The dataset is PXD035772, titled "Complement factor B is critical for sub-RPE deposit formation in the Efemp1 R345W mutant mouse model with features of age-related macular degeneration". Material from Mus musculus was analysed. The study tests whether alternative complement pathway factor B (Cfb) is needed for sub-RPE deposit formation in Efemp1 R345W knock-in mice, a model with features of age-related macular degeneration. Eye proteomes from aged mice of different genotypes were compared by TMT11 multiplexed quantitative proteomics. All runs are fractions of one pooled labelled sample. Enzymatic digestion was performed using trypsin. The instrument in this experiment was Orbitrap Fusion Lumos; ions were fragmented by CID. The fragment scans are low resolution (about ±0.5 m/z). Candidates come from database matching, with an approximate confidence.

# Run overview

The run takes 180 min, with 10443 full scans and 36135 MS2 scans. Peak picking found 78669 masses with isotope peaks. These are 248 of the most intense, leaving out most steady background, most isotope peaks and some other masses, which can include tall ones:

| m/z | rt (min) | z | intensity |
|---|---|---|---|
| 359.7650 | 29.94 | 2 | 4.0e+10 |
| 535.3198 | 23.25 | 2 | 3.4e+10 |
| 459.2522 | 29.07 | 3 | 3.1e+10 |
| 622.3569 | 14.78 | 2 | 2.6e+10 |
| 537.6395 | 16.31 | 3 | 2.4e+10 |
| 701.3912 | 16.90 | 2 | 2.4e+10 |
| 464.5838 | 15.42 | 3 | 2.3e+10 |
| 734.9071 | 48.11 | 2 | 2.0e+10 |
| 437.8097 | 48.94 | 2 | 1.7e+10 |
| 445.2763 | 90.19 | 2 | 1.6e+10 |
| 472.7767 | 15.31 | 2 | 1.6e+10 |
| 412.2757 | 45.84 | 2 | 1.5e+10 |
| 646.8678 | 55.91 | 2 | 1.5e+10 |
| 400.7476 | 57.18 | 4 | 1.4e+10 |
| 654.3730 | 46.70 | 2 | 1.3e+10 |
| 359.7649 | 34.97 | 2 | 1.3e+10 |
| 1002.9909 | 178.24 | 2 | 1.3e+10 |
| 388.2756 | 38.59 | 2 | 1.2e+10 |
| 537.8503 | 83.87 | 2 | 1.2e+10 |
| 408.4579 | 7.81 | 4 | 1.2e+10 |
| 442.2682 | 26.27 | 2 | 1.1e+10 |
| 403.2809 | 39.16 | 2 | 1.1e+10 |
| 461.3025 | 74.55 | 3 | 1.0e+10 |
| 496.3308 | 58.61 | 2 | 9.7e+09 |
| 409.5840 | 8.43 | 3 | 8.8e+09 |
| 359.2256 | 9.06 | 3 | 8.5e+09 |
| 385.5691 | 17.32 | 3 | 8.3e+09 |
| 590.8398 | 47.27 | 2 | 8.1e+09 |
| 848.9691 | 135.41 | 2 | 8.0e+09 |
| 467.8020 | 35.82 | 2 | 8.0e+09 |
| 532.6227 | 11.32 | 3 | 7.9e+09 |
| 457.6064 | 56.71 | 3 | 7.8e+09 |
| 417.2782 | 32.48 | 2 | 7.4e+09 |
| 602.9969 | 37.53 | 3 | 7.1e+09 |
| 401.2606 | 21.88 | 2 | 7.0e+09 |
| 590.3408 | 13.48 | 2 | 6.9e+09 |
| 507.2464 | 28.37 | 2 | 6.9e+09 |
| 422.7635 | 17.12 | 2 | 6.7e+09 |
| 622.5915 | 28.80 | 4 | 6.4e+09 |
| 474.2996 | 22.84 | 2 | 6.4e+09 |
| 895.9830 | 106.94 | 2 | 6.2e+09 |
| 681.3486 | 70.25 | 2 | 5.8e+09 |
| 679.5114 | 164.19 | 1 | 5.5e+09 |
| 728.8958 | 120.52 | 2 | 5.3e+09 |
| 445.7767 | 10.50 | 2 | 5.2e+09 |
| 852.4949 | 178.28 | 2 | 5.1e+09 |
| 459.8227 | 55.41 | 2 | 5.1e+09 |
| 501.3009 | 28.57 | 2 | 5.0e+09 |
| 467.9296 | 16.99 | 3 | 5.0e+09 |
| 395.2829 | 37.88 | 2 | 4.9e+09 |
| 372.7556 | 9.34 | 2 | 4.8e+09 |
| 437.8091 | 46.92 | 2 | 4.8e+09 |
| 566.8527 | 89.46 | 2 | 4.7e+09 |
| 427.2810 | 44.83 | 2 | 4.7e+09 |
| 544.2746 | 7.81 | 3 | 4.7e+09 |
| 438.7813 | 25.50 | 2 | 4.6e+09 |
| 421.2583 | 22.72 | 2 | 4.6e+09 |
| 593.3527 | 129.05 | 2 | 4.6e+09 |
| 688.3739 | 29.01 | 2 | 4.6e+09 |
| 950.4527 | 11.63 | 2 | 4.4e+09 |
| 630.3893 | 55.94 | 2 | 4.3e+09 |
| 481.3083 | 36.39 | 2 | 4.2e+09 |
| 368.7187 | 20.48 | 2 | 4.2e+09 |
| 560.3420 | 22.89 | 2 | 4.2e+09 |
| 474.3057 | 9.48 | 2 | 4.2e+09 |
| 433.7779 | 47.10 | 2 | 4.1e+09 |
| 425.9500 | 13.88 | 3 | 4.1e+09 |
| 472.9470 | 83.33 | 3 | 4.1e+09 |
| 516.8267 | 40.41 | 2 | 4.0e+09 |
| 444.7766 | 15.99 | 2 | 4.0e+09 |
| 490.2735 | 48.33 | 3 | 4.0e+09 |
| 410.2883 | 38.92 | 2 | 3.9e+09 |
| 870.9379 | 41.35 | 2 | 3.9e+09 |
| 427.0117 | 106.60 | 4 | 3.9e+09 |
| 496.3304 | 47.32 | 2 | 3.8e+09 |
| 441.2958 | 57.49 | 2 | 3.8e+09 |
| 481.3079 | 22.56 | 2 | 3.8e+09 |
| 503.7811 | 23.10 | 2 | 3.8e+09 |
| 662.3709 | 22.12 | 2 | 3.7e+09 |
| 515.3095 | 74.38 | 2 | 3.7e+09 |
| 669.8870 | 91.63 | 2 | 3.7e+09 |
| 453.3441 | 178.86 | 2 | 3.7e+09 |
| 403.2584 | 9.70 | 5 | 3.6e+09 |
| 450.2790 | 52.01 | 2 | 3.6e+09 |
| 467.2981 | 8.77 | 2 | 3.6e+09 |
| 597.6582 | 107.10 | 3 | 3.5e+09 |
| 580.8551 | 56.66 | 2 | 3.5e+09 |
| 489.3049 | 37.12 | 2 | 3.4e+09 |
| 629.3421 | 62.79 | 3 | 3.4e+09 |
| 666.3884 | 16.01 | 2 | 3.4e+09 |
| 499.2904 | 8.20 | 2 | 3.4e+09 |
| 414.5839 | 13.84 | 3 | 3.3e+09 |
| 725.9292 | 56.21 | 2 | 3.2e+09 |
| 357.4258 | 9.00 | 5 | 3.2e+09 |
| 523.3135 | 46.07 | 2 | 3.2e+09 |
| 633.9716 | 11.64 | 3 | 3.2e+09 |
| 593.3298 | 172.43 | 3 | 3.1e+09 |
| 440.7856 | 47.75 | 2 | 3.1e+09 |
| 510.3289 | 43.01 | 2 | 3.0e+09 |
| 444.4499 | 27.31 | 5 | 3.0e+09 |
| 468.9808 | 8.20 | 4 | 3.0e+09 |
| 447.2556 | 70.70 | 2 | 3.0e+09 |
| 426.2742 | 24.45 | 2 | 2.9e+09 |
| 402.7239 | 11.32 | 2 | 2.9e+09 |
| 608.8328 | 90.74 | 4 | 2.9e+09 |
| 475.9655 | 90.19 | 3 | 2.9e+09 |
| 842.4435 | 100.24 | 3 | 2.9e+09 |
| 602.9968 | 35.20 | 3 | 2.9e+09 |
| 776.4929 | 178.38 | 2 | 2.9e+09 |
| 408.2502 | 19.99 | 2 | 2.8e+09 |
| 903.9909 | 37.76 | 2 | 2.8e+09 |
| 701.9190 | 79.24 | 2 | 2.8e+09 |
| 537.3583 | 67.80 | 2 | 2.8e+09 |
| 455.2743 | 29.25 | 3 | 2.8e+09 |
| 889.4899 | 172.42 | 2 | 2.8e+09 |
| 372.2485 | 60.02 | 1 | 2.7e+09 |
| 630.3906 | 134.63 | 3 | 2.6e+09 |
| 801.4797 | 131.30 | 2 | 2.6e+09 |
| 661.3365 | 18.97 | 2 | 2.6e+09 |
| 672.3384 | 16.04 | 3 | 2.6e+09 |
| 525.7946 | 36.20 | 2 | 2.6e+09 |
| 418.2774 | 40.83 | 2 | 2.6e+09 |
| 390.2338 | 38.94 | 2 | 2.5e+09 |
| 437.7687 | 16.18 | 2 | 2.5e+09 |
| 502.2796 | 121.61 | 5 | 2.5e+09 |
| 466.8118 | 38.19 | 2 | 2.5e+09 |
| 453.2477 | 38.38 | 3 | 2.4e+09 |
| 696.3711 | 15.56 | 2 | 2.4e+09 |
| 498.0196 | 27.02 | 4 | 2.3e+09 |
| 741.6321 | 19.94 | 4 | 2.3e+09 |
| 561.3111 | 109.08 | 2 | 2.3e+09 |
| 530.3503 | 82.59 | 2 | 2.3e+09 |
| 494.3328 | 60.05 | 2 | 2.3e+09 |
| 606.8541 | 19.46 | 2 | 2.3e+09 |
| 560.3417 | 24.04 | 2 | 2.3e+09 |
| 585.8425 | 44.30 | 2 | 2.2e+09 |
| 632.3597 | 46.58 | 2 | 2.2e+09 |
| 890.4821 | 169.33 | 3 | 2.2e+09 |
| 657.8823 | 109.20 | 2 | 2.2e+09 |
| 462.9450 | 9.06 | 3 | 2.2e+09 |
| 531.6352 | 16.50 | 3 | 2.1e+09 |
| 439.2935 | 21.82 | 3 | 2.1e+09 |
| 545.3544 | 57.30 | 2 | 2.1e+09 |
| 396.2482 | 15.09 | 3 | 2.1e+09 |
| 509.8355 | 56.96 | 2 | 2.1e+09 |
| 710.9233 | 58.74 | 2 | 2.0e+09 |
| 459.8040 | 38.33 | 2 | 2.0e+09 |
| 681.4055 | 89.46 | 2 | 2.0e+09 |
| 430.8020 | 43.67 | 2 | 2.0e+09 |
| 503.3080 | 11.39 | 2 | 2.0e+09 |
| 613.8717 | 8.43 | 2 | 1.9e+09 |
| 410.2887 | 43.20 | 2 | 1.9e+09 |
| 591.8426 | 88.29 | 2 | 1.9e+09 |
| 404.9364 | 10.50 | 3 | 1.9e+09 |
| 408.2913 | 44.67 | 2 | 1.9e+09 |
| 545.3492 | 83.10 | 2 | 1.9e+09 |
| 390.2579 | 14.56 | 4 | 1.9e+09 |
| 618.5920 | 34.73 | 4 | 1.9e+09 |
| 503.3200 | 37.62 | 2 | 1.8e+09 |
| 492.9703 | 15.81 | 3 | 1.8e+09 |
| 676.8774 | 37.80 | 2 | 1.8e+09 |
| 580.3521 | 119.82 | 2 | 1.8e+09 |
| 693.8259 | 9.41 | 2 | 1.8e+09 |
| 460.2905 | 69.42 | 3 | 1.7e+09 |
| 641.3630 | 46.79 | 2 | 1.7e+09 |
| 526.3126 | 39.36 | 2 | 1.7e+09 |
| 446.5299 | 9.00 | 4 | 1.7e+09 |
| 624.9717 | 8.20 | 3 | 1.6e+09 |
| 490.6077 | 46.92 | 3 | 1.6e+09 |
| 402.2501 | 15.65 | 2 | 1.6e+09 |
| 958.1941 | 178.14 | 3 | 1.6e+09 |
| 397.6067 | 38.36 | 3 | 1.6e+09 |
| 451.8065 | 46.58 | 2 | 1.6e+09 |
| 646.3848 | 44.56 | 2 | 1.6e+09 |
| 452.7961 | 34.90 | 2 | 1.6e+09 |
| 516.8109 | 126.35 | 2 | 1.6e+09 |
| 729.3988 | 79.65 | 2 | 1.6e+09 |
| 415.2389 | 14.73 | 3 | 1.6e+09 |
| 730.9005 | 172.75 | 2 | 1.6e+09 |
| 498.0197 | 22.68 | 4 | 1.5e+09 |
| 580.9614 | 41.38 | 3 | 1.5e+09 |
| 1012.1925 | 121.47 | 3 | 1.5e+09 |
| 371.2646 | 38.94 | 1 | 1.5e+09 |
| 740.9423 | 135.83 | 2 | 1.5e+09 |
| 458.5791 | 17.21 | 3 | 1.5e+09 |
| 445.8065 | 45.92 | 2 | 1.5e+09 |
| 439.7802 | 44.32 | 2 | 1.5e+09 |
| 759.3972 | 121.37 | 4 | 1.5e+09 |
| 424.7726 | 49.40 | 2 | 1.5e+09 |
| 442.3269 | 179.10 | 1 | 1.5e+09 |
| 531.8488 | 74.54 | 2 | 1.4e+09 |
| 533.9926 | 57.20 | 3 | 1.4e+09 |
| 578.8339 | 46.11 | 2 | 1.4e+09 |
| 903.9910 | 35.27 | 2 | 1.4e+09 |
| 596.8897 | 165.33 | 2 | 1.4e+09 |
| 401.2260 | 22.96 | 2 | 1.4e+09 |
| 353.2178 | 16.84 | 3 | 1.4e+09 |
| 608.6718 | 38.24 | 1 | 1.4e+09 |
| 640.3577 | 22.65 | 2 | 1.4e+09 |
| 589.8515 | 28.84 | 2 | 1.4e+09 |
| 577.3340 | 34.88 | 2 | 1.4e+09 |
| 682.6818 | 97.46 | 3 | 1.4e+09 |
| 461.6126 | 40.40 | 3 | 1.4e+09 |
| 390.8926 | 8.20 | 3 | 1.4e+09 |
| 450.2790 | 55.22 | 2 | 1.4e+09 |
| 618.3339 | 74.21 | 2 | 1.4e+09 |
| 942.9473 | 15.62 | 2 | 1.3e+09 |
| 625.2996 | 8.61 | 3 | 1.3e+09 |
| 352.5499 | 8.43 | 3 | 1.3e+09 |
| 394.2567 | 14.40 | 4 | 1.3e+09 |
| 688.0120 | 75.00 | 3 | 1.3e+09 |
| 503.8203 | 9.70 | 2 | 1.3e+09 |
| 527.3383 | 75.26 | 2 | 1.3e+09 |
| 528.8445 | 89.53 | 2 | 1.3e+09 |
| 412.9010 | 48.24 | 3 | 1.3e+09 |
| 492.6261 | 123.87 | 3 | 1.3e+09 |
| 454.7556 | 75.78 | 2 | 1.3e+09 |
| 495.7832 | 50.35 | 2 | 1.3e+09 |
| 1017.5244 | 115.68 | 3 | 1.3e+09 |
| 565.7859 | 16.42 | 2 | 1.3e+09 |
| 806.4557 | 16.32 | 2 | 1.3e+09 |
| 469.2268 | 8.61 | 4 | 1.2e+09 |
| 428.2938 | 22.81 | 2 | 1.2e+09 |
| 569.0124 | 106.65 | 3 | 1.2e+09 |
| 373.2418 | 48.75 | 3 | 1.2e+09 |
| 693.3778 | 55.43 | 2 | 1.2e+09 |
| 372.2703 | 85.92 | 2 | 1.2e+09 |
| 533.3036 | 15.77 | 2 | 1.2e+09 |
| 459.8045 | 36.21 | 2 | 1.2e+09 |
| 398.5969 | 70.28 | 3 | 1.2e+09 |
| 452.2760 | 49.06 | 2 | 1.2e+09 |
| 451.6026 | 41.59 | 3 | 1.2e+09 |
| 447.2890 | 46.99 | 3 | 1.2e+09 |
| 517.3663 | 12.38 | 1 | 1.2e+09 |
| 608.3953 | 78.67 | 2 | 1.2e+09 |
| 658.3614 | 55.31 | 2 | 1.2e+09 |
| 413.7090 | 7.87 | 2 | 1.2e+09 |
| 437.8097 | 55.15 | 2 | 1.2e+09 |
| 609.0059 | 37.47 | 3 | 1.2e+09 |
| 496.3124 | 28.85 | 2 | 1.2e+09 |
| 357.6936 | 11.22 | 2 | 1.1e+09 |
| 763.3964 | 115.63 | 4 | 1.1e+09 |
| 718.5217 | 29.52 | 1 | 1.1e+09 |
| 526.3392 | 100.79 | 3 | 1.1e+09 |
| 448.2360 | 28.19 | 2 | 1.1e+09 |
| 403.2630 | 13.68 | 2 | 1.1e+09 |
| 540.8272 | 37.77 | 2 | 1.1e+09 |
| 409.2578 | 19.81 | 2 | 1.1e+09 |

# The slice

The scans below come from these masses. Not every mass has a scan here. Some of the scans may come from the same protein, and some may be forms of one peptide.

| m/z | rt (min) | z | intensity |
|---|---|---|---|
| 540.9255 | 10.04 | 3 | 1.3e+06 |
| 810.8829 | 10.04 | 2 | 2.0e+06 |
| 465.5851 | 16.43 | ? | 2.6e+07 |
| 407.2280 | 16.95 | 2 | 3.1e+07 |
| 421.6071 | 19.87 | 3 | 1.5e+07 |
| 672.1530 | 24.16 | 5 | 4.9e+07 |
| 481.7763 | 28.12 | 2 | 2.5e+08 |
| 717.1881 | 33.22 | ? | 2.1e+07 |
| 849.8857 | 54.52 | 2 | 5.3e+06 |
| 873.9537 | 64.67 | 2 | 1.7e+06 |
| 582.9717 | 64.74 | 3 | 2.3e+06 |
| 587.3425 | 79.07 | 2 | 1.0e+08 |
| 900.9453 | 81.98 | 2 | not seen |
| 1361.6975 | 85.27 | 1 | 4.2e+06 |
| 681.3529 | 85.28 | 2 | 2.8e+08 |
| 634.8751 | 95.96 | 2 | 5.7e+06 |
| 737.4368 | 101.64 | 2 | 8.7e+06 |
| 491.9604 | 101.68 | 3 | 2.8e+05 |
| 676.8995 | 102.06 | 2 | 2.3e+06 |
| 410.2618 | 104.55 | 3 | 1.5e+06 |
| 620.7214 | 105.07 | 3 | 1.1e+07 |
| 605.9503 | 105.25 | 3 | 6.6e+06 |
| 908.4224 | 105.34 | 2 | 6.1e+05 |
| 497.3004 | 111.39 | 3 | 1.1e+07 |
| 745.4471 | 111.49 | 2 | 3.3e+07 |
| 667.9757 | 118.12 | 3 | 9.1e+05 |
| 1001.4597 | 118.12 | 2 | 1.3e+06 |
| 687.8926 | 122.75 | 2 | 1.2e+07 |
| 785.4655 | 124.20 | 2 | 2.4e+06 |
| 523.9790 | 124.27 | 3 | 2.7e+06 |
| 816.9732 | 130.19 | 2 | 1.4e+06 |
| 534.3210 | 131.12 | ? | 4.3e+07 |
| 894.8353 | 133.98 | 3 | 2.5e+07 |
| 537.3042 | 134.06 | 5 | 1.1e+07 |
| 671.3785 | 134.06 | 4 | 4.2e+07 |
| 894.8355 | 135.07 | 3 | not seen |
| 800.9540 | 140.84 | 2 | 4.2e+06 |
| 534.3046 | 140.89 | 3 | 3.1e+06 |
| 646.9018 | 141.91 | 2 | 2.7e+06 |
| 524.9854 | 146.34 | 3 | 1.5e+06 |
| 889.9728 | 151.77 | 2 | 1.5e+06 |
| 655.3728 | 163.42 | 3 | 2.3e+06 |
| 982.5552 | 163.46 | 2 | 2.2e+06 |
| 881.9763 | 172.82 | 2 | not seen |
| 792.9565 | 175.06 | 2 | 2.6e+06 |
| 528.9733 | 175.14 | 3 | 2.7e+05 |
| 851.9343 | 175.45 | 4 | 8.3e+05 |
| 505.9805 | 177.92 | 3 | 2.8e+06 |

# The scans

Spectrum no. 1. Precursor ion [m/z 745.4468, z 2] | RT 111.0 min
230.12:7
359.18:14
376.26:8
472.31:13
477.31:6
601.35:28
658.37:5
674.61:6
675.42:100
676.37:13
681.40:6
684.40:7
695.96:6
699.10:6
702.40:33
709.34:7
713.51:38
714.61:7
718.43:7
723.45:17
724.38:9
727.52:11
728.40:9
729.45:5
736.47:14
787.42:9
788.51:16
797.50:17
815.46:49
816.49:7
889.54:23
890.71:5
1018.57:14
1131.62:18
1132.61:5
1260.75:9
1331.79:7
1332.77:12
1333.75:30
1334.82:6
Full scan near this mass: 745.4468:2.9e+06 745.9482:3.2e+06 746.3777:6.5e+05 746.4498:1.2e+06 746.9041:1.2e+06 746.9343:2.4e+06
Ions assigned:
- 359.18: b1
- 376.26: y1
- 472.31: b2
- 477.31: y2
- 601.35: b3
- 658.37: y4-17
- 675.42: y4
- 676.37: y4 isotope
- 684.40: b4-18
- 702.40: b4
- 736.47: prec-18^2
- 787.42: a5
- 788.51: y5
- 797.50: b5-18
- 815.46: b5
- 816.49: b5 isotope
- 889.54: y6
- 890.71: y6 isotope
- 1018.57: y7
- 1131.62: y8
- 1132.61: y8 isotope
Possible identities:
1. [TMT6plex]-ELETLPTTK[TMT6plex] (prob. 99%)

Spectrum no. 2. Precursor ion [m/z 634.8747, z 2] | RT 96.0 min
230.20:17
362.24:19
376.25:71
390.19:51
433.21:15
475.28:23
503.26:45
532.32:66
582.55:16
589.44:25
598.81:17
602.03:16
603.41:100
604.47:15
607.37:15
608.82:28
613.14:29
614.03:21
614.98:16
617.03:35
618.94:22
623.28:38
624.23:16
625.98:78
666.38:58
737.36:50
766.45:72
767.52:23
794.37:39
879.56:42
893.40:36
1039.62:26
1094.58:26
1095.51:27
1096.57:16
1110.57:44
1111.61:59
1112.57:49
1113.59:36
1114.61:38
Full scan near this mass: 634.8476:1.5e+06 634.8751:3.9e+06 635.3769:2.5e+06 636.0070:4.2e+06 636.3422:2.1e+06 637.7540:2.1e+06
Ions assigned:
- 362.24: a1
- 376.25: y1
- 390.19: b1
- 475.28: y2 or a2
- 503.26: b2
- 532.32: y3
- 603.41: y4
- 604.47: y4 isotope
- 625.98: prec-18^2
- 666.38: b3
- 737.36: b4
- 766.45: y5
- 767.52: y5 isotope
- 794.37: b5
- 879.56: y6
- 893.40: b6
Possible identities:
1. [TMT6plex]-C[Carbamidomethyl]LYAGVK[TMT6plex] (prob. 99%)

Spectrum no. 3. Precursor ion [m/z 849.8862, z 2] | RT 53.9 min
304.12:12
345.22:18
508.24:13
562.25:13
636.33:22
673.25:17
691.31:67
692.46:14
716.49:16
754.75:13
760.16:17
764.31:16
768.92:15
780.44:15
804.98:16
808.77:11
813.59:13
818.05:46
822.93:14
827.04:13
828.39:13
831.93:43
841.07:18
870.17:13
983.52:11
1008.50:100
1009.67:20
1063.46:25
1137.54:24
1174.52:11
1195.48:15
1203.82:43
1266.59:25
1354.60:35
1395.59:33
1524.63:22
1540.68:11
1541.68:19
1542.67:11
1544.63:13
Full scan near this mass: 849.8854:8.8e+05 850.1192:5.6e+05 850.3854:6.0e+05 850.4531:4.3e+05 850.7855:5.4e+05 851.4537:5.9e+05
Ions assigned:
- 304.12: y2
- 345.22: b1
- 508.24: b2
- 562.25: y4
- 636.33: b3
- 673.25: y5-18
- 691.31: y5
- 692.46: y5 isotope
- 780.44: b5
- 841.07: prec-18^2
- 1008.50: b7
- 1009.67: b7 isotope
- 1063.46: y9
- 1137.54: b8
- 1174.52: y10-17
- 1266.59: b9
- 1354.60: y11
- 1395.59: b10
- 1524.63: b11
Possible identities:
1. [TMT6plex]-DYQGSLDEEEER (prob. 99%)

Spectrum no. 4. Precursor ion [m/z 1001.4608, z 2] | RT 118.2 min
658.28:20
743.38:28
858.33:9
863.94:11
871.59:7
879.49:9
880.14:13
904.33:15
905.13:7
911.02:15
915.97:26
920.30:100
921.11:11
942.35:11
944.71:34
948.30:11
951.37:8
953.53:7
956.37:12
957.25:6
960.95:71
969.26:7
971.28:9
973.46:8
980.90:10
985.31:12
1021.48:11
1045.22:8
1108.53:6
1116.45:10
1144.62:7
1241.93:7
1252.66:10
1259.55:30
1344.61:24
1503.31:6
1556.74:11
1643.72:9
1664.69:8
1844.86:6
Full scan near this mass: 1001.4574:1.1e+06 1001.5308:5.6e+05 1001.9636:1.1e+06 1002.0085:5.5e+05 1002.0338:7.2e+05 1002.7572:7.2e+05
Ions assigned:
- 658.28: b4
- 743.38: y5
- 858.33: y6
- 911.02: b13^2
- 1116.45: y8
- 1144.62: b8
- 1259.55: b9
- 1344.61: y10
- 1556.74: y12
- 1643.72: y13
- 1664.69: b12
Possible identities:
1. [TMT6plex]-ESPDVEEEDLYERY (prob. 99%)

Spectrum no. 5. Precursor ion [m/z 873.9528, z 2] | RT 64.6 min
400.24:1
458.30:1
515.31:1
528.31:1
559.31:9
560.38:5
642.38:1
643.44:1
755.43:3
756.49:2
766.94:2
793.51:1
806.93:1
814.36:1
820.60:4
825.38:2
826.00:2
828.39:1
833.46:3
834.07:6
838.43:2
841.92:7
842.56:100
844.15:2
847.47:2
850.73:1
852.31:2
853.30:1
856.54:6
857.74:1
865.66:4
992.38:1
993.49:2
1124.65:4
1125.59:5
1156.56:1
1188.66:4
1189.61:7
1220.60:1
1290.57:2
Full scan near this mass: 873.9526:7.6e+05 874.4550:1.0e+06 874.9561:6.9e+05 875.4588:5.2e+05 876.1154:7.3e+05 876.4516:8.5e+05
Ions assigned:
- 559.31: y5
- 755.43: b5
- 756.49: b5 isotope
- 1188.66: b9
Possible identities:
1. [TMT6plex]-AVQNIGNM[Oxidation]DTPVSR (prob. 90%)

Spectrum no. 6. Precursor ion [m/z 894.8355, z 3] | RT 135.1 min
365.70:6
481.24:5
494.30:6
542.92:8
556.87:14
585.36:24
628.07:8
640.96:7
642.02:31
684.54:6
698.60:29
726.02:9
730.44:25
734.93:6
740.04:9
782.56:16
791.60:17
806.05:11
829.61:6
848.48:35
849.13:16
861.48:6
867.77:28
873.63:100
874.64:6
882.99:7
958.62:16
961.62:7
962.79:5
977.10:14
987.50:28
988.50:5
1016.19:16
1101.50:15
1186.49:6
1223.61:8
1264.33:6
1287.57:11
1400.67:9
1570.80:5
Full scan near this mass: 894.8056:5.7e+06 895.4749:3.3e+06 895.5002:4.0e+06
Ions assigned:
- 365.70: y4^2
- 494.30: y6^2
- 640.96: b8^2
- 684.54: b9^2
- 726.02: b10-18^2
- 730.44: y4
- 734.93: b10^2
- 782.56: b11-18^2
- 791.60: b11^2
- 829.61: b3
- 848.48: b12^2
- 977.10: b14^2
- 987.50: y6
- 988.50: y6 isotope
- 1101.50: y7
Possible identities:
1. [TMT6plex]-K[TMT6plex]LEPSGPISTINPC[Carbamidomethyl]PPC[Carbamidomethyl]K[TMT6plex] (prob. 90%)

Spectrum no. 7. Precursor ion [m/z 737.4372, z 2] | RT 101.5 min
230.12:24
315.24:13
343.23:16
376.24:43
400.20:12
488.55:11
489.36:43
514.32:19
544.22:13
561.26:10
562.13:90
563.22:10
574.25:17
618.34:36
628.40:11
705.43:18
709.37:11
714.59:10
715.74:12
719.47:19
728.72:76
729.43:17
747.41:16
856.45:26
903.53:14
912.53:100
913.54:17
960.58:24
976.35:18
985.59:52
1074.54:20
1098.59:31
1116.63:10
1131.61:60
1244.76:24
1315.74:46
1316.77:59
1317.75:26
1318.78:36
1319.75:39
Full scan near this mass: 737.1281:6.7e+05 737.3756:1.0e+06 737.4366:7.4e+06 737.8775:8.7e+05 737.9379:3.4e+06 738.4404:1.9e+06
Ions assigned:
- 315.24: a1
- 343.23: b1
- 376.24: y1
- 400.20: b2
- 489.36: y2
- 514.32: b3
- 618.34: y3
- 628.40: b5
- 709.37: b6-18
- 728.72: prec-18^2
- 729.43: y4-18
- 747.41: y4
- 856.45: b7
- 903.53: y6
- 960.58: y7
- 985.59: b8
- 1074.54: y8
- 1098.59: b9
- 1131.61: y9
Possible identities:
1. [TMT6plex]-IGNGGVEEIK[TMT6plex] (prob. 99%)

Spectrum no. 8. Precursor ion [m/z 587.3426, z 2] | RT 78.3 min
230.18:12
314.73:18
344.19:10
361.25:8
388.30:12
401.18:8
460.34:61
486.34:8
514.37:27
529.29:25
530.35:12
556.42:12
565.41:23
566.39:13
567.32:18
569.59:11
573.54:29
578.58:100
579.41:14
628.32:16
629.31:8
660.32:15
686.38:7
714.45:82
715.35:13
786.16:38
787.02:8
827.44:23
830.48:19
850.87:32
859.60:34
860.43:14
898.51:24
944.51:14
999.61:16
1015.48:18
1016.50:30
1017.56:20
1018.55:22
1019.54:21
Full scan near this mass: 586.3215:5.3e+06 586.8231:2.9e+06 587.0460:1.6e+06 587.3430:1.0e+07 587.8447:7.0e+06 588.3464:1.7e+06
Ions assigned:
- 344.19: b1
- 401.18: b2
- 460.34: y4
- 486.34: a3
- 514.37: b3
- 567.32: b4-18
- 578.58: prec-18^2
- 660.32: y6
- 686.38: a5
- 714.45: b5
- 715.35: b5 isotope
- 827.44: b6
- 830.48: y8
- 898.51: b7
- 999.61: b8
Possible identities:
1. [TMT6plex]-NGIAELATR (prob. 99%)

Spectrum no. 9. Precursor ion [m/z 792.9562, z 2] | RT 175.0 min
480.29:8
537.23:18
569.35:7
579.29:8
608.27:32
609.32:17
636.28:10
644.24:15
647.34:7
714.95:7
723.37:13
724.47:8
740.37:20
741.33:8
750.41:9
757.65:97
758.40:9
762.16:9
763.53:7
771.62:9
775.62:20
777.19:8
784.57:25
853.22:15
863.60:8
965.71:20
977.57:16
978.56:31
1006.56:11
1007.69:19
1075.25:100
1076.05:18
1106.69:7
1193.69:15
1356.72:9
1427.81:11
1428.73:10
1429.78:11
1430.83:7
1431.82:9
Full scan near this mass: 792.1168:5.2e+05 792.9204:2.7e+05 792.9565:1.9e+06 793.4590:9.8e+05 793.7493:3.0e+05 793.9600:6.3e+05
Ions assigned:
- 480.29: b2
- 579.29: b3
- 608.27: y3
- 609.32: y3 isotope
- 636.28: b4
- 723.37: y4
- 977.57: b7
- 1006.56: y7
Possible identities:
1. [TMT6plex]-YSVGLLDMTK[TMT6plex] (prob. 90%)

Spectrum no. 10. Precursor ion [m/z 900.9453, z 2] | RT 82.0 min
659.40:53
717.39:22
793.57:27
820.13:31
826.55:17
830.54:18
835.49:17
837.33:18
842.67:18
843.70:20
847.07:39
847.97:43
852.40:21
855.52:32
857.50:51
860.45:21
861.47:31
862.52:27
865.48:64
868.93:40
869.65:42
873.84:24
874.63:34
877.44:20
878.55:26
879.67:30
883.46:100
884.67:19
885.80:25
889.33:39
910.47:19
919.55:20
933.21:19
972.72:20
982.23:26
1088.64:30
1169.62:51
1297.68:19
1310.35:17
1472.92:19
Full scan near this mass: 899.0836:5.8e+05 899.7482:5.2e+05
Ions assigned: none
Possible identities: no confident match

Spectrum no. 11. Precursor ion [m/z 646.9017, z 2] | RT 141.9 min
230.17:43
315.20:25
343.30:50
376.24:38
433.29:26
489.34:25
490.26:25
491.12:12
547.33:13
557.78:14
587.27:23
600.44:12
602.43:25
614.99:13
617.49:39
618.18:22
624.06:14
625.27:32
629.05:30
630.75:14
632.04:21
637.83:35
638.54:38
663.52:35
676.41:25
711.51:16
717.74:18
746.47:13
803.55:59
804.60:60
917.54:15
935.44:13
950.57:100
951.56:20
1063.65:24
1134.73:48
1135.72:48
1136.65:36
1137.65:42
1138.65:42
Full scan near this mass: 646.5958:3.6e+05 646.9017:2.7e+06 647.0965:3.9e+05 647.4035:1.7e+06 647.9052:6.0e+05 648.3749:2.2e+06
Ions assigned:
- 315.20: a1
- 343.30: b1
- 376.24: y1
- 489.34: y2
- 490.26: b2
- 547.33: b3
- 600.44: y3-17
- 617.49: y3
- 637.83: prec-18^2
- 676.41: b4
- 746.47: y4
- 803.55: y5
- 804.60: b5
- 917.54: b6
- 950.57: y6
- 951.56: y6 isotope
Possible identities:
1. [TMT6plex]-LFGEQLK[TMT6plex] (prob. 99%)

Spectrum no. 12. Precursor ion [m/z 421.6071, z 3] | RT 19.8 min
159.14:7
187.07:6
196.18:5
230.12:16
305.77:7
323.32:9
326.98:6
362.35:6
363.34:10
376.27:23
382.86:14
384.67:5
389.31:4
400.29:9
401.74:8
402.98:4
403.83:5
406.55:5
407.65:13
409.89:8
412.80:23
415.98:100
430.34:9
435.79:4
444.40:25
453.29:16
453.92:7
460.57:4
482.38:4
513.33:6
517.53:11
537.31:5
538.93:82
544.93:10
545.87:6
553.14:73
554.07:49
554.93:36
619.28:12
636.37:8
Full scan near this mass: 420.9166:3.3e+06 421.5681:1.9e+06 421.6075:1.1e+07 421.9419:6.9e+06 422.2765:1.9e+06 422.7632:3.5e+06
Ions assigned:
- 305.77: y3^2
- 376.27: y1
- 382.86: y5^2
- 415.98: prec-18^3
- 444.40: b6^2
- 482.38: b2-17
- 513.33: y2
Possible identities:
1. [TMT6plex]-LRPGPHK[TMT6plex] (prob. 98%)

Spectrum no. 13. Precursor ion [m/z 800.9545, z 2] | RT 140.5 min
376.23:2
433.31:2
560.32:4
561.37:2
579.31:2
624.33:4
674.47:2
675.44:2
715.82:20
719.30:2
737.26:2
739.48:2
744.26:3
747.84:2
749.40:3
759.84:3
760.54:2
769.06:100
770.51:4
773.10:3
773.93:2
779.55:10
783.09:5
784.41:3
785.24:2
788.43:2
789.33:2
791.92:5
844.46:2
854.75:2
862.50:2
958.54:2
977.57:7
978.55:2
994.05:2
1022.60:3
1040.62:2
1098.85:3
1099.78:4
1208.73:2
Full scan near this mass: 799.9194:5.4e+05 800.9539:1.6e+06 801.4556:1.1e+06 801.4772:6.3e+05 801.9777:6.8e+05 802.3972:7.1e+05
Relative to scan 9, the neutral mass is about 16.00 Da heavier. Recurring here: that scan's b7. Moved by the same mass: scan 9's y3 to 624.33, y7 to 1022.60.
Ions assigned:
- 376.23: y1
- 624.33: y3
- 749.40: b5
- 791.92: prec-18^2
- 844.46: b6-18
- 862.50: b6
- 977.57: b7
- 978.55: b7 isotope
- 1022.60: y7
- 1208.73: y9
Possible identities:
1. [TMT6plex]-YSVGLLDM[Oxidation]TK[TMT6plex] (prob. 90%)

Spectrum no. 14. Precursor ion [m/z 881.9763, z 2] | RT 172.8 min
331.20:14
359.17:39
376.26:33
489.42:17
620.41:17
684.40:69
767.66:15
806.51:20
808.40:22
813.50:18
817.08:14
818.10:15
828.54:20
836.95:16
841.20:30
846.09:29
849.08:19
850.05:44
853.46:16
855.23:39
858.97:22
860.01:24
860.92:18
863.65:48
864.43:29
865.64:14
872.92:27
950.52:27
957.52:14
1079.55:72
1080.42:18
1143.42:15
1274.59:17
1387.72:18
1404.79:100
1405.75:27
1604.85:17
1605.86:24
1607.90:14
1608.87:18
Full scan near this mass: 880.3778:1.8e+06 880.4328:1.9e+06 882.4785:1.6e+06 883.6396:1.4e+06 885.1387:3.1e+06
Ions assigned:
- 331.20: a1
- 359.17: b1
- 376.26: y1
- 489.42: y2
- 620.41: y3
- 684.40: b4
- 806.51: y4
- 813.50: b5
- 863.65: y5
- 872.92: prec-18^2
- 950.52: y6
- 957.52: b7
- 1079.55: y7
- 1080.42: y7 isotope
- 1274.59: b9
- 1387.72: b10
- 1404.79: y10
- 1405.75: y10 isotope
Possible identities:
1. [TMT6plex]-EPLDESGWMIK[TMT6plex] (prob. 99%)

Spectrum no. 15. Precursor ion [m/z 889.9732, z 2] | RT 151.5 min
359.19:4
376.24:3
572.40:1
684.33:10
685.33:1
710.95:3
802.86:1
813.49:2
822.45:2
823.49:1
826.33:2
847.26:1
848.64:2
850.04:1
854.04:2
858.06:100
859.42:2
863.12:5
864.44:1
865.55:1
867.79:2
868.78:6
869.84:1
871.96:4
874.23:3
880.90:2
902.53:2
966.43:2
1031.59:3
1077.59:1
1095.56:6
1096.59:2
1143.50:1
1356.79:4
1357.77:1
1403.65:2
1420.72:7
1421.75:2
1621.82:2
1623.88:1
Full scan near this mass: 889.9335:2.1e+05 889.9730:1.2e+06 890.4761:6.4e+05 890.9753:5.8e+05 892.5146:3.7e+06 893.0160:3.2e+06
Against scan 14, the neutral mass is about 15.99 Da heavier. Recurring here: that scan's b4, b5 and y1. Shifted by that mass: that scan's y4 to 822.45, y7 to 1095.56, y10 to 1420.72.
Ions assigned:
- 376.24: y1
- 684.33: b4
- 685.33: b4 isotope
- 710.95: y10^2
- 813.49: b5
- 822.45: y4
- 880.90: prec-18^2
- 1077.59: y7-18
- 1095.56: y7
- 1096.59: y7 isotope
- 1143.50: b8
- 1420.72: y10
- 1421.75: y10 isotope
Possible identities:
1. [TMT6plex]-EPLDESGWM[Oxidation]IK[TMT6plex] (prob. 99%)

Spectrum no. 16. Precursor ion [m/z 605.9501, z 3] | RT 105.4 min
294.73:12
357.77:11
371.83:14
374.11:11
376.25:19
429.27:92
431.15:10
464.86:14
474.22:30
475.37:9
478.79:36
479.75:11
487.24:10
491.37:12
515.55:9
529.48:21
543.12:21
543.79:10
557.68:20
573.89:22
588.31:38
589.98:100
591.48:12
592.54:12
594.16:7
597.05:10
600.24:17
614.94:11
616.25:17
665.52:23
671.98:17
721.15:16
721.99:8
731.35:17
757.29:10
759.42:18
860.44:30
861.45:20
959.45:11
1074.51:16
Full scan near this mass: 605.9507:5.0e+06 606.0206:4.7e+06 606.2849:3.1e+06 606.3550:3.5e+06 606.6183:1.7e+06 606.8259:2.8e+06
Ions assigned:
- 371.83: b4^2
- 374.11: y3
- 429.27: b5^2
- 431.15: y7^2
- 474.22: b2
- 475.37: b2 isotope
- 478.79: b6^2
- 487.24: y4
- 491.37: y12^3
- 543.12: b7^2
- 600.24: prec-18^3
- 616.25: y5
- 665.52: b9^2
- 671.98: y11^2
- 731.35: y6
- 757.29: b11^2
- 860.44: y7
- 861.45: y7 isotope
- 959.45: y8
- 1074.51: y9
Possible identities:
1. [TMT6plex]-DEMHDVEDELAQR (prob. 99%)

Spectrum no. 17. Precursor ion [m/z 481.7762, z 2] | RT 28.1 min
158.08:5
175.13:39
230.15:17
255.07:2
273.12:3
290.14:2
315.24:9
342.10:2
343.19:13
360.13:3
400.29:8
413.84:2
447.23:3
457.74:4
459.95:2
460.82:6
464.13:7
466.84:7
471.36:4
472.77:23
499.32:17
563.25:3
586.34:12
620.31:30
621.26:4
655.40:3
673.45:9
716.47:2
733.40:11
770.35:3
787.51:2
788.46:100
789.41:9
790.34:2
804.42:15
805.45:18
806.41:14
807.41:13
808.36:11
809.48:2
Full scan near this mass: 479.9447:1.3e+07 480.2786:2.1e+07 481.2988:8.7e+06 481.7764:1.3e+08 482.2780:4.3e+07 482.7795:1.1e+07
Ions assigned:
- 158.08: y1-17
- 175.13: y1
- 290.14: y2
- 315.24: a1
- 343.19: b1
- 360.13: y3-17
- 400.29: b2
- 447.23: y4-17
- 464.13: y4
- 471.36: a3
- 472.77: prec-18^2
- 499.32: b3
- 563.25: y5
- 586.34: b4
- 620.31: y6
- 621.26: y6 isotope
- 655.40: b5-18
- 673.45: b5
- 770.35: b6-18
- 788.46: b6
- 789.41: b6 isotope
Possible identities:
1. [TMT6plex]-IGVSSDR (prob. 99%)

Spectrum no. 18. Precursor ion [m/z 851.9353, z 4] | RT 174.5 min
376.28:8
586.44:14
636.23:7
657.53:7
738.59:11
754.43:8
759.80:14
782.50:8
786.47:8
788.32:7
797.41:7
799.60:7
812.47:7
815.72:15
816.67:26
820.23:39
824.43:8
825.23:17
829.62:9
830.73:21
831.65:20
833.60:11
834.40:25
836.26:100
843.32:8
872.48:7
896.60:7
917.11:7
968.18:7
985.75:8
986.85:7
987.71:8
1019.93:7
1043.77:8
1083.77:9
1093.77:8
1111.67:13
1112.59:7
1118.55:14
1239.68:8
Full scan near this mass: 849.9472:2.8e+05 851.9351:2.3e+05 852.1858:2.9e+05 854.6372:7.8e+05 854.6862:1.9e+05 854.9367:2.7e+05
Ions assigned:
- 376.28: y1
- 657.53: y15^3
- 815.72: b13^2
- 917.11: y14^2
- 985.75: y15^2
- 1043.77: b17^2
- 1083.77: y17^2
- 1111.67: b8
- 1112.59: b8 isotope
- 1239.68: b9
Possible identities:
1. [TMT6plex]-VEPQLAEDQPVHGDLDLVM[Oxidation]NLM[Oxidation]DAHK[TMT6plex] (prob. 90%)

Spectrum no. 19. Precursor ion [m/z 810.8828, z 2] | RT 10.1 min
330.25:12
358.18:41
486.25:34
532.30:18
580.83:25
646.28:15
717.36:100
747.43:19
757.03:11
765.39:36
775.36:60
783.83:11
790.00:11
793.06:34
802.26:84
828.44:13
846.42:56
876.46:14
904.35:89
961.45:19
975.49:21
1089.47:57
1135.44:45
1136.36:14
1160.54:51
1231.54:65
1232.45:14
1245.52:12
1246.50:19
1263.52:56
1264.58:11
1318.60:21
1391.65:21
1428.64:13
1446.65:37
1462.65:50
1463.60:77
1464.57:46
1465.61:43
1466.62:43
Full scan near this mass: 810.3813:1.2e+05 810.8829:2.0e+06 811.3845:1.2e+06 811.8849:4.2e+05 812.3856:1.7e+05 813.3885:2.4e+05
Ions assigned:
- 330.25: a1
- 358.18: b1
- 486.25: b2
- 532.30: y5
- 646.28: b3
- 717.36: y7
- 747.43: a4
- 775.36: b4
- 802.26: prec-18^2
- 828.44: y8-18
- 846.42: y8
- 876.46: a5
- 904.35: b5
- 961.45: b6
- 975.49: y9
- 1089.47: b7
- 1135.44: y10
- 1136.36: y10 isotope
- 1160.54: b8
- 1231.54: b9
- 1232.45: b9 isotope
- 1245.52: y11-18
- 1246.50: y11-17
- 1263.52: y11
- 1264.58: y11 isotope
- 1318.60: b10
- 1428.64: b11-18
- 1446.65: b11
Possible identities:
1. [TMT6plex]-QQC[Carbamidomethyl]EEGQAASQR (prob. 99%)

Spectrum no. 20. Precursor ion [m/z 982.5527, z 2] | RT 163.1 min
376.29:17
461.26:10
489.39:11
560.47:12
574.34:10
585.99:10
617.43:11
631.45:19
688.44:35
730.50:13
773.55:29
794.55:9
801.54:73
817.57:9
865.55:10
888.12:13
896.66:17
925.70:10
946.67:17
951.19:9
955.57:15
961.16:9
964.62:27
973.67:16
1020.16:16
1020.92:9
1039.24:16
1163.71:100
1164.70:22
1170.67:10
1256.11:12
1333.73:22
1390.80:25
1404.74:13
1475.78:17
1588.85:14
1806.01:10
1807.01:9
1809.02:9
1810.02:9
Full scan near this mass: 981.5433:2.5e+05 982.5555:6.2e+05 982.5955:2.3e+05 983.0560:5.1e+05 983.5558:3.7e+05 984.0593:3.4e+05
Ions assigned:
- 376.29: y1
- 461.26: b2
- 489.39: y2
- 560.47: y3
- 574.34: b3
- 631.45: y4 or b4
- 688.44: b5
- 773.55: a6
- 794.55: y5
- 801.54: b6
- 865.55: y6
- 973.67: prec-18^2
- 1163.71: y9
- 1164.70: y9 isotope
- 1170.67: b10
- 1333.73: b11 or y11
- 1390.80: y12
- 1404.74: b12
- 1475.78: b13
- 1588.85: b14
Possible identities:
1. [TMT6plex]-AC[Carbamidomethyl]LGGLPSNAYAAIK[TMT6plex] (prob. 99%)

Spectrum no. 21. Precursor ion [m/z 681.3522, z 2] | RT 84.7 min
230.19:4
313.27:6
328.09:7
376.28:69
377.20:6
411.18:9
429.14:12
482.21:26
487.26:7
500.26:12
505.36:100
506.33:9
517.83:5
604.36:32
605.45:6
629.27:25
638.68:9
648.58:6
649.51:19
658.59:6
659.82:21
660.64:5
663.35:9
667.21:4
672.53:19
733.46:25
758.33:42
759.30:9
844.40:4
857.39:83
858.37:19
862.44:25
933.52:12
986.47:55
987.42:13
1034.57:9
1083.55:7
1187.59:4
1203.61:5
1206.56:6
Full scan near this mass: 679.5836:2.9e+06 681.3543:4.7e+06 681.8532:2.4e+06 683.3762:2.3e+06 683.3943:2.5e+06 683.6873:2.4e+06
Ions assigned:
- 328.09: b3
- 376.28: y1
- 377.20: y1 isotope
- 411.18: b4-18
- 429.14: b4
- 482.21: b5-18
- 487.26: y2-18
- 500.26: b5
- 505.36: y2
- 506.33: y2 isotope
- 517.83: y7^2
- 604.36: y3
- 605.45: y3 isotope
- 629.27: b6
- 672.53: prec-18^2
- 733.46: y4
- 758.33: b7
- 759.30: b7 isotope
- 844.40: y5-18
- 857.39: b8
- 858.37: b8 isotope
- 862.44: y5
- 933.52: y6
- 986.47: b9
- 987.42: b9 isotope
- 1034.57: y7
Possible identities:
1. [Acetyl]-GEVTAEEVEK[TMT6plex] (prob. 99%)

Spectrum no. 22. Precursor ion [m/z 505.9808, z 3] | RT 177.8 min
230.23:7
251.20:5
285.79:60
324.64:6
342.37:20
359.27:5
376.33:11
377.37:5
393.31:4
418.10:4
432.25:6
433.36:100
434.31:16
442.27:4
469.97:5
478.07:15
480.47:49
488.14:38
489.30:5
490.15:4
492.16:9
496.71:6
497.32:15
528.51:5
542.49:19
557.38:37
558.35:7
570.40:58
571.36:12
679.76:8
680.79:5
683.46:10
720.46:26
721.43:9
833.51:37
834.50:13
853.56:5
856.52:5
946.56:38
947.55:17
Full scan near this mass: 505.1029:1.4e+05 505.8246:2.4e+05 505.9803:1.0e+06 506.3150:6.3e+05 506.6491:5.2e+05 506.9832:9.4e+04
Ions assigned:
- 285.79: y3^2
- 342.37: y4^2
- 376.33: y1
- 433.36: y2
- 434.31: y2 isotope
- 442.27: b2
- 480.47: y6^2
- 542.49: b7^2
- 557.38: b3
- 558.35: b3 isotope
- 570.40: y3
- 571.36: y3 isotope
- 683.46: y4
- 720.46: b4
- 721.43: b4 isotope
- 833.51: b5
- 834.50: b5 isotope
- 946.56: b6
- 947.55: b6 isotope
Possible identities:
1. [TMT6plex]-VIDYILHGK[TMT6plex] (prob. 99%)

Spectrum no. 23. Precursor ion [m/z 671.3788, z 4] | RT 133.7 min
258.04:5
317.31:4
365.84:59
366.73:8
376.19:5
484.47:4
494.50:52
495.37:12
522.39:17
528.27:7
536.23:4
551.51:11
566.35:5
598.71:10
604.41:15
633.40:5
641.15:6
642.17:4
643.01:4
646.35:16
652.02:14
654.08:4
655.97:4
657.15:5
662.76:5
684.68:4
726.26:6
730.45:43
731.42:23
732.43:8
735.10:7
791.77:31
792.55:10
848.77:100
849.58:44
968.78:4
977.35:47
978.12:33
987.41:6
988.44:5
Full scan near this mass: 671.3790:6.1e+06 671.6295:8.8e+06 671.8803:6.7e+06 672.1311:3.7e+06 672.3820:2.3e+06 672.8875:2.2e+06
The same neutral mass as scan 6, at another charge. The peaks in common include that scan's b10^2, b11^2, b12^2, b14^2, y4, y4^2, y6 and y6^2.
Ions assigned:
- 317.31: y3^2
- 365.84: y4^2
- 376.19: y1
- 494.50: y6^2
- 551.51: y7^2
- 633.40: y3
- 641.15: b8^2
- 684.68: b9^2
- 730.45: y4
- 731.42: y4 isotope
- 735.10: b10^2
- 791.77: b11^2
- 848.77: b12^2
- 977.35: b14^2
- 987.41: y6
- 988.44: y6 isotope
Possible identities:
1. [TMT6plex]-K[TMT6plex]LEPSGPISTINPC[Carbamidomethyl]PPC[Carbamidomethyl]K[TMT6plex] (prob. 99%)

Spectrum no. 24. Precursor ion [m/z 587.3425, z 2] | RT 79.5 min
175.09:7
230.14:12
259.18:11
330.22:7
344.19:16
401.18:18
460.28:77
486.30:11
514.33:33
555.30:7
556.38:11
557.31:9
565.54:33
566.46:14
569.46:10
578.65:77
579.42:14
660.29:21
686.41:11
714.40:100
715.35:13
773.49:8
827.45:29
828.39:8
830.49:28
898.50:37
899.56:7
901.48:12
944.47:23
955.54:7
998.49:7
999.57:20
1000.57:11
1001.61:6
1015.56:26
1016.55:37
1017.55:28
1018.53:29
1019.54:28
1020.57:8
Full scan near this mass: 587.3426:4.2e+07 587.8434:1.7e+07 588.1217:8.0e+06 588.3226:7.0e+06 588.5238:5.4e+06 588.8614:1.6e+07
The same precursor as scan 8. Recurring here: that scan's b3, b5, b6, b7, b8, y4, y6 and y8.
Ions assigned:
- 175.09: y1
- 259.18: y2-17
- 330.22: y3-17
- 344.19: b1
- 401.18: b2
- 460.28: y4
- 486.30: a3
- 514.33: b3
- 578.65: prec-18^2
- 660.29: y6
- 686.41: a5
- 714.40: b5
- 715.35: b5 isotope
- 773.49: y7
- 827.45: b6
- 828.39: b6 isotope
- 830.49: y8
- 898.50: b7
- 899.56: b7 isotope
- 999.57: b8
- 1000.57: b8 isotope
Possible identities:
1. [TMT6plex]-NGIAELATR (prob. 99%)

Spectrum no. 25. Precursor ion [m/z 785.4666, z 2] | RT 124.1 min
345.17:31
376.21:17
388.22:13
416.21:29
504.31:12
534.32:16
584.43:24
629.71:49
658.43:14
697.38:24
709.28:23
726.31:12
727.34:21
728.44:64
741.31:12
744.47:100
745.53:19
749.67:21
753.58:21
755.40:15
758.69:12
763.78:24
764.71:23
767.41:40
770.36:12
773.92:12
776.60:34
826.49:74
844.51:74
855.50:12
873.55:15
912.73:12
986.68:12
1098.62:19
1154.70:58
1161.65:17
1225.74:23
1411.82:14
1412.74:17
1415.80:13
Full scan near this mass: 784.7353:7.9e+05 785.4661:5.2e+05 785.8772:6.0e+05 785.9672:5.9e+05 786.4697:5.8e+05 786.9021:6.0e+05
Ions assigned:
- 345.17: b1
- 376.21: y1
- 388.22: a2
- 416.21: b2
- 534.32: y3
- 584.43: b4
- 697.38: b5
- 744.47: y5
- 745.53: y5 isotope
- 776.60: prec-18^2
- 826.49: b6
- 855.50: y6-18
- 873.55: y6
- 986.68: y7
- 1154.70: y9
- 1225.74: y10
Possible identities:
1. [TMT6plex]-DAPALEPLGTK[TMT6plex] (prob. 99%)

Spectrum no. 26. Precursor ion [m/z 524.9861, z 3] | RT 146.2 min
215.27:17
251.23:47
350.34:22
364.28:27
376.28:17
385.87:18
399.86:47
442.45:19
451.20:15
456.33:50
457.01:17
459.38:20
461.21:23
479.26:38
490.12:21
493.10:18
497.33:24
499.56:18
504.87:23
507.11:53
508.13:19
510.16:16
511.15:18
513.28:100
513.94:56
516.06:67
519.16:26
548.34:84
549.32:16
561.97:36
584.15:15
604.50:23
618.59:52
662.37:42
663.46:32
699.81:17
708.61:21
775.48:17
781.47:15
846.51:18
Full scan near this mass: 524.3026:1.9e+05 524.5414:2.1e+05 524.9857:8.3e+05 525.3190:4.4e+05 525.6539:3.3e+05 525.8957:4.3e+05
Ions assigned:
- 251.23: b2^2
- 364.28: b4^2
- 399.86: b5^2
- 451.20: y3
- 456.33: b6^2
- 513.28: b7^2
- 519.16: prec-18^3
- 548.34: y4
- 549.32: y4 isotope
- 561.97: b8^2
- 618.59: b9^2
- 662.37: y5
- 699.81: b10^2
- 775.48: y6
- 846.51: y7
Possible identities:
1. [TMT6plex]-RDIIALNPLYR (prob. 99%)

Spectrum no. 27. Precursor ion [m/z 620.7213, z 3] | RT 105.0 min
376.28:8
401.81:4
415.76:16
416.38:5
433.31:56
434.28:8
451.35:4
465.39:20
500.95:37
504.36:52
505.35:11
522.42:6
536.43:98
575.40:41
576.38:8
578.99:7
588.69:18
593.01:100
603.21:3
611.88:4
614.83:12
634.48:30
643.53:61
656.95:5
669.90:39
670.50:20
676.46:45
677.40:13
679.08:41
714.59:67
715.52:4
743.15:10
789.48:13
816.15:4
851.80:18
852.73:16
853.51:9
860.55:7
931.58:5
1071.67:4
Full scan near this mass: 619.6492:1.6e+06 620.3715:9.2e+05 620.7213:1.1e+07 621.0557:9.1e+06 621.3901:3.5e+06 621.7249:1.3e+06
Ions assigned:
- 376.28: y1
- 415.76: b3^2
- 433.31: y2
- 434.28: y2 isotope
- 465.39: b4^2
- 500.95: b5^2
- 504.36: y3
- 505.35: y3 isotope
- 536.43: b6^2
- 575.40: y4
- 576.38: y4 isotope
- 593.01: b7^2
- 614.83: prec-18^3
- 634.48: b8-18^2
- 643.53: b8^2
- 669.90: b9-18^2
- 676.46: y5
- 677.40: y5 isotope
- 679.08: b9^2
- 714.59: b10^2
- 743.15: b11^2
- 789.48: y6
- 860.55: y7
- 931.58: y8
- 1071.67: b6
Possible identities:
1. [TMT6plex]-K[TMT6plex]NEVAALTAAGK[TMT6plex] (prob. 99%)

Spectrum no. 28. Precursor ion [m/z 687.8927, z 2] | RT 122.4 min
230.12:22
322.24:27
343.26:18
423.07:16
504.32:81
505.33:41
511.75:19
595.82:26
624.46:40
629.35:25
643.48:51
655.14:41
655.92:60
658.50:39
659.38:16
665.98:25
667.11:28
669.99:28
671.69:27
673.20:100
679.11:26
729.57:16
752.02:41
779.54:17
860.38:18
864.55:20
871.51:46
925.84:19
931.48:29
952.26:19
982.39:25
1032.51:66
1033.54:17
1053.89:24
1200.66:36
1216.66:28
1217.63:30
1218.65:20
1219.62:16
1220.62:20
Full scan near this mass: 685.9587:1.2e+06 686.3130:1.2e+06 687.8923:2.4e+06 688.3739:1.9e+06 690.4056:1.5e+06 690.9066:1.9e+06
Ions assigned:
- 343.26: b1
- 504.32: y4
- 629.35: b4
- 679.11: prec-18^2
- 871.51: b6
- 931.48: y8
- 1032.51: y9
- 1033.54: y9 isotope
- 1200.66: b9
Possible identities:
1. [TMT6plex]-ITGQLESLER (prob. 80%)

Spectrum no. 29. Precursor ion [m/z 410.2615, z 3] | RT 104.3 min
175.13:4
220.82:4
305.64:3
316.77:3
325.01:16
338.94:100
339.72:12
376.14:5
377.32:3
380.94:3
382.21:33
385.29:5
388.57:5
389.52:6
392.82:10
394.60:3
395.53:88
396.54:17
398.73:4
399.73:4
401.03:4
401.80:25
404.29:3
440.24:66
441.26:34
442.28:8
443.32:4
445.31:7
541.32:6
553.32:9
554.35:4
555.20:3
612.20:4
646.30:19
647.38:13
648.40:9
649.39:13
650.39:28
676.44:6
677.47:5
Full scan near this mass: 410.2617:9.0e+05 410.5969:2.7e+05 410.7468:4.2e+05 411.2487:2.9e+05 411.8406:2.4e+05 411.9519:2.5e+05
Ions assigned:
- 175.13: y1
- 220.82: y4^2
- 338.94: b4^2
- 395.53: b5^2
- 440.24: y4
- 553.32: y5
- 554.35: y5 isotope
- 676.44: b4
Possible identities:
1. [TMT6plex]-VIPHLPAPR (prob. 85%)

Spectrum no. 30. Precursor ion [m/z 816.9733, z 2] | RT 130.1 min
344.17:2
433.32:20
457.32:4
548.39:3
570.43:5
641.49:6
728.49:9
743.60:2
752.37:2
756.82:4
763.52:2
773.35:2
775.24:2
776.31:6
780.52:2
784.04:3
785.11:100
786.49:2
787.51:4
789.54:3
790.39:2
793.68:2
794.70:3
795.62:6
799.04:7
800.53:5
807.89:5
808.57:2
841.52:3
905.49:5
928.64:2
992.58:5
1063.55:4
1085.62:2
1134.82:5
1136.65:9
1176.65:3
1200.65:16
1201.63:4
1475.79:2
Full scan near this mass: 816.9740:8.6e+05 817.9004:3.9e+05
Ions assigned:
- 344.17: b1
- 433.32: y2
- 457.32: b2
- 548.39: y3
- 570.43: b3
- 641.49: b4
- 728.49: b5
- 807.89: prec-18^2
- 905.49: y6
- 992.58: y7
- 1063.55: y8
- 1085.62: b8
- 1176.65: y9
- 1200.65: b9
- 1201.63: b9 isotope
Possible identities:
1. [TMT6plex]-NILASPIM[Oxidation]N[Deamidated]GK[TMT6plex] (prob. 80%)
2. [TMT6plex]-NILASP[Oxidation]IMN[Deamidated]GK[TMT6plex] (prob. 20%)

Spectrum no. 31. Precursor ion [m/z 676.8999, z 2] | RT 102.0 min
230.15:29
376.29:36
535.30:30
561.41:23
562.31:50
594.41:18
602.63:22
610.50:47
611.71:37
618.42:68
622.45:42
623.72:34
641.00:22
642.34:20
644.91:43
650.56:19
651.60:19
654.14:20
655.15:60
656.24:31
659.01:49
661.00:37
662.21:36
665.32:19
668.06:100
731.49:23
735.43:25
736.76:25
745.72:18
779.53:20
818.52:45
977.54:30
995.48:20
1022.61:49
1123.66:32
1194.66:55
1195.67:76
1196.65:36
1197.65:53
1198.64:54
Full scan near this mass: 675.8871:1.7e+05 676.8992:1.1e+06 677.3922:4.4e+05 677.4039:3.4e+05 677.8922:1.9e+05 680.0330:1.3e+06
Ions assigned:
- 376.29: y1
- 535.30: b3
- 561.41: y3
- 594.41: a4
- 618.42: y4
- 622.45: b4
- 668.06: prec-18^2
- 731.49: y5
- 735.43: b5
- 818.52: y6
- 977.54: b8
- 1022.61: y8
Possible identities:
1. [TMT6plex]-TGFSLGGQK[TMT6plex] (prob. 99%)

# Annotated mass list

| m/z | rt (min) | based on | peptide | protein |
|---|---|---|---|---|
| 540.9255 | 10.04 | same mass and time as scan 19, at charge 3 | [TMT6plex]-QQC[Carbamidomethyl]EEGQAASQR | Emilin3 |
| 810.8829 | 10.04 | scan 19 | [TMT6plex]-QQC[Carbamidomethyl]EEGQAASQR | Emilin3 |
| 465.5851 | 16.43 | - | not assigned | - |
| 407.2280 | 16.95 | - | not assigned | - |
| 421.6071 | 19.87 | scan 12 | [TMT6plex]-LRPGPHK[TMT6plex] | Emilin3 |
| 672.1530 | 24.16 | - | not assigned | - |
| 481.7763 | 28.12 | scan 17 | [TMT6plex]-IGVSSDR | Atp5f1c |
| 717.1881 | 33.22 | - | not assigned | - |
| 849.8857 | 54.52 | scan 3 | [TMT6plex]-DYQGSLDEEEER | Add3 |
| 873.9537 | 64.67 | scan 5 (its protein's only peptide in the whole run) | [TMT6plex]-AVQNIGNM[Oxidation]DTPVSR | Rasa4 (rests on one peptide) |
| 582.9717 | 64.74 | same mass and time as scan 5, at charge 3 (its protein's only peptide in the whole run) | [TMT6plex]-AVQNIGNM[Oxidation]DTPVSR | Rasa4 (rests on one peptide) |
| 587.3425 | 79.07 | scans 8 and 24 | [TMT6plex]-NGIAELATR | Pde6a (or a close relative) |
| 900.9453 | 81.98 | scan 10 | not assigned | - |
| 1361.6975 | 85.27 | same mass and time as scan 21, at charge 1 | [Acetyl]-GEVTAEEVEK[TMT6plex] | Pde6a |
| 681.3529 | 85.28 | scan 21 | [Acetyl]-GEVTAEEVEK[TMT6plex] | Pde6a |
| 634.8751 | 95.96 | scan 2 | [TMT6plex]-C[Carbamidomethyl]LYAGVK[TMT6plex] | Glul |
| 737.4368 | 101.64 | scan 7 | [TMT6plex]-IGNGGVEEIK[TMT6plex] | Stk38l |
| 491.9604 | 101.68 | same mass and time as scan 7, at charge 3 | [TMT6plex]-IGNGGVEEIK[TMT6plex] | Stk38l |
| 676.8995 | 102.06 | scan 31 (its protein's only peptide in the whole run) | [TMT6plex]-TGFSLGGQK[TMT6plex] | Znf687 (rests on one peptide) |
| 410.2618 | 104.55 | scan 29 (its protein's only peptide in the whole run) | [TMT6plex]-VIPHLPAPR | Ncf1 (rests on one peptide) |
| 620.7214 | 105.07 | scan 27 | [TMT6plex]-K[TMT6plex]NEVAALTAAGK[TMT6plex] | Atp5f1c |
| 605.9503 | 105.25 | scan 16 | [TMT6plex]-DEMHDVEDELAQR | Add3 |
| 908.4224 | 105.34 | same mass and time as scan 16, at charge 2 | [TMT6plex]-DEMHDVEDELAQR | Add3 |
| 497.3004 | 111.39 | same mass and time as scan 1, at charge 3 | [TMT6plex]-ELETLPTTK[TMT6plex] | Beta-A3/A1-crystallin (Q61445) |
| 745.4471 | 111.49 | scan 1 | [TMT6plex]-ELETLPTTK[TMT6plex] | Beta-A3/A1-crystallin (Q61445) |
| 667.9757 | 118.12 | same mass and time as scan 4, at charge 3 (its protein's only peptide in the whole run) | [TMT6plex]-ESPDVEEEDLYERY | Ifit3 (rests on one peptide) |
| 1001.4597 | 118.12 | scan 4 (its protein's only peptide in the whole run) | [TMT6plex]-ESPDVEEEDLYERY | Ifit3 (rests on one peptide) |
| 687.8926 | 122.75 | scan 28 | [TMT6plex]-ITGQLESLER (uncertain) | Macf1, if the peptide is right |
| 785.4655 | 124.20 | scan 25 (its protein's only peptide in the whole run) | [TMT6plex]-DAPALEPLGTK[TMT6plex] | Crybg2 (rests on one peptide) |
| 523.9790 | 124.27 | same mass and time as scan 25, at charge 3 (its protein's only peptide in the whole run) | [TMT6plex]-DAPALEPLGTK[TMT6plex] | Crybg2 (rests on one peptide) |
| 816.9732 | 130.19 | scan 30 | [TMT6plex]-NILASPIM[Oxidation]N[Deamidated]GK[TMT6plex] (site uncertain) | Pde6a |
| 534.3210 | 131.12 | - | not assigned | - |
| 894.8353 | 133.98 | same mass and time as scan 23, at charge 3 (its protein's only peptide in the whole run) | [TMT6plex]-K[TMT6plex]LEPSGPISTINPC[Carbamidomethyl]PPC[Carbamidomethyl]K[TMT6plex] | Ighg2b (rests on one peptide) |
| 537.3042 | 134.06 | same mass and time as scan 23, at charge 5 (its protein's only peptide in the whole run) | [TMT6plex]-K[TMT6plex]LEPSGPISTINPC[Carbamidomethyl]PPC[Carbamidomethyl]K[TMT6plex] | Ighg2b (rests on one peptide) |
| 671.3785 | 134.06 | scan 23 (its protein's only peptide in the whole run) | [TMT6plex]-K[TMT6plex]LEPSGPISTINPC[Carbamidomethyl]PPC[Carbamidomethyl]K[TMT6plex] | Ighg2b (rests on one peptide) |
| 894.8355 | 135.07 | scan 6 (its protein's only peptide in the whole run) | [TMT6plex]-K[TMT6plex]LEPSGPISTINPC[Carbamidomethyl]PPC[Carbamidomethyl]K[TMT6plex] | Ighg2b (rests on one peptide) |
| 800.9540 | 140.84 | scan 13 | [TMT6plex]-YSVGLLDM[Oxidation]TK[TMT6plex] | Pde6a (or a close relative) |
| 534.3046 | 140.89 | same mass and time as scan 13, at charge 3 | [TMT6plex]-YSVGLLDM[Oxidation]TK[TMT6plex] | Pde6a (or a close relative) |
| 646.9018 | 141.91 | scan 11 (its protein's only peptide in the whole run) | [TMT6plex]-LFGEQLK[TMT6plex] | Stab1 (rests on one peptide) |
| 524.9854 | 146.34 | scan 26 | [TMT6plex]-RDIIALNPLYR | Lonp1 |
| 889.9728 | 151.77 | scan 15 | [TMT6plex]-EPLDESGWM[Oxidation]IK[TMT6plex] | Pde6a |
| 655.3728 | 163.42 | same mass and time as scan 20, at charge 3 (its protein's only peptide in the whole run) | [TMT6plex]-AC[Carbamidomethyl]LGGLPSNAYAAIK[TMT6plex] | Ctsf (rests on one peptide) |
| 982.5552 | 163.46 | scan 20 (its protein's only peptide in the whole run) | [TMT6plex]-AC[Carbamidomethyl]LGGLPSNAYAAIK[TMT6plex] | Ctsf (rests on one peptide) |
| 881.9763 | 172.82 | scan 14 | [TMT6plex]-EPLDESGWMIK[TMT6plex] | Pde6a |
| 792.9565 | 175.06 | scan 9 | [TMT6plex]-YSVGLLDMTK[TMT6plex] | Pde6a (or a close relative) |
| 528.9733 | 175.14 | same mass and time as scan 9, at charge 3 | [TMT6plex]-YSVGLLDMTK[TMT6plex] | Pde6a (or a close relative) |
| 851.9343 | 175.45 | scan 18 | [TMT6plex]-VEPQLAEDQPVHGDLDLVM[Oxidation]NLM[Oxidation]DAHK[TMT6plex] | Macf1 |
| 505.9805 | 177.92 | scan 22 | [TMT6plex]-VIDYILHGK[TMT6plex] | Pde6a (or a close relative) |

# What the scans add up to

- Scans 3 and 16: 2 peptides of Gamma-adducin (Add3, Q9QYB5). These scans cover residues 264-275 and 633-645 of its 706 residues.
- Scans 8, 9, 13, 14, 15, 21, 22, 24 and 30: 6 peptides of Rod cGMP-specific 3',5'-cyclic phosphodiesterase subunit alpha (Pde6a, P27664). These scans cover residues 2-11, 103-111, 176-186, 275-284, 318-326 and 373-383 of its 859 residues. 3 of the peptides could also come from a close relative.
- Scans 12 and 19: 2 peptides of EMILIN-3 (Emilin3, P59900). These scans cover residues 49-55 and 332-343 of its 758 residues.
- Scans 17 and 27: 2 peptides of ATP synthase F(1) complex subunit gamma, mitochondrial (Atp5f1c, Q91VR2). These scans cover residues 94-100 and 115-126 of its 298 residues.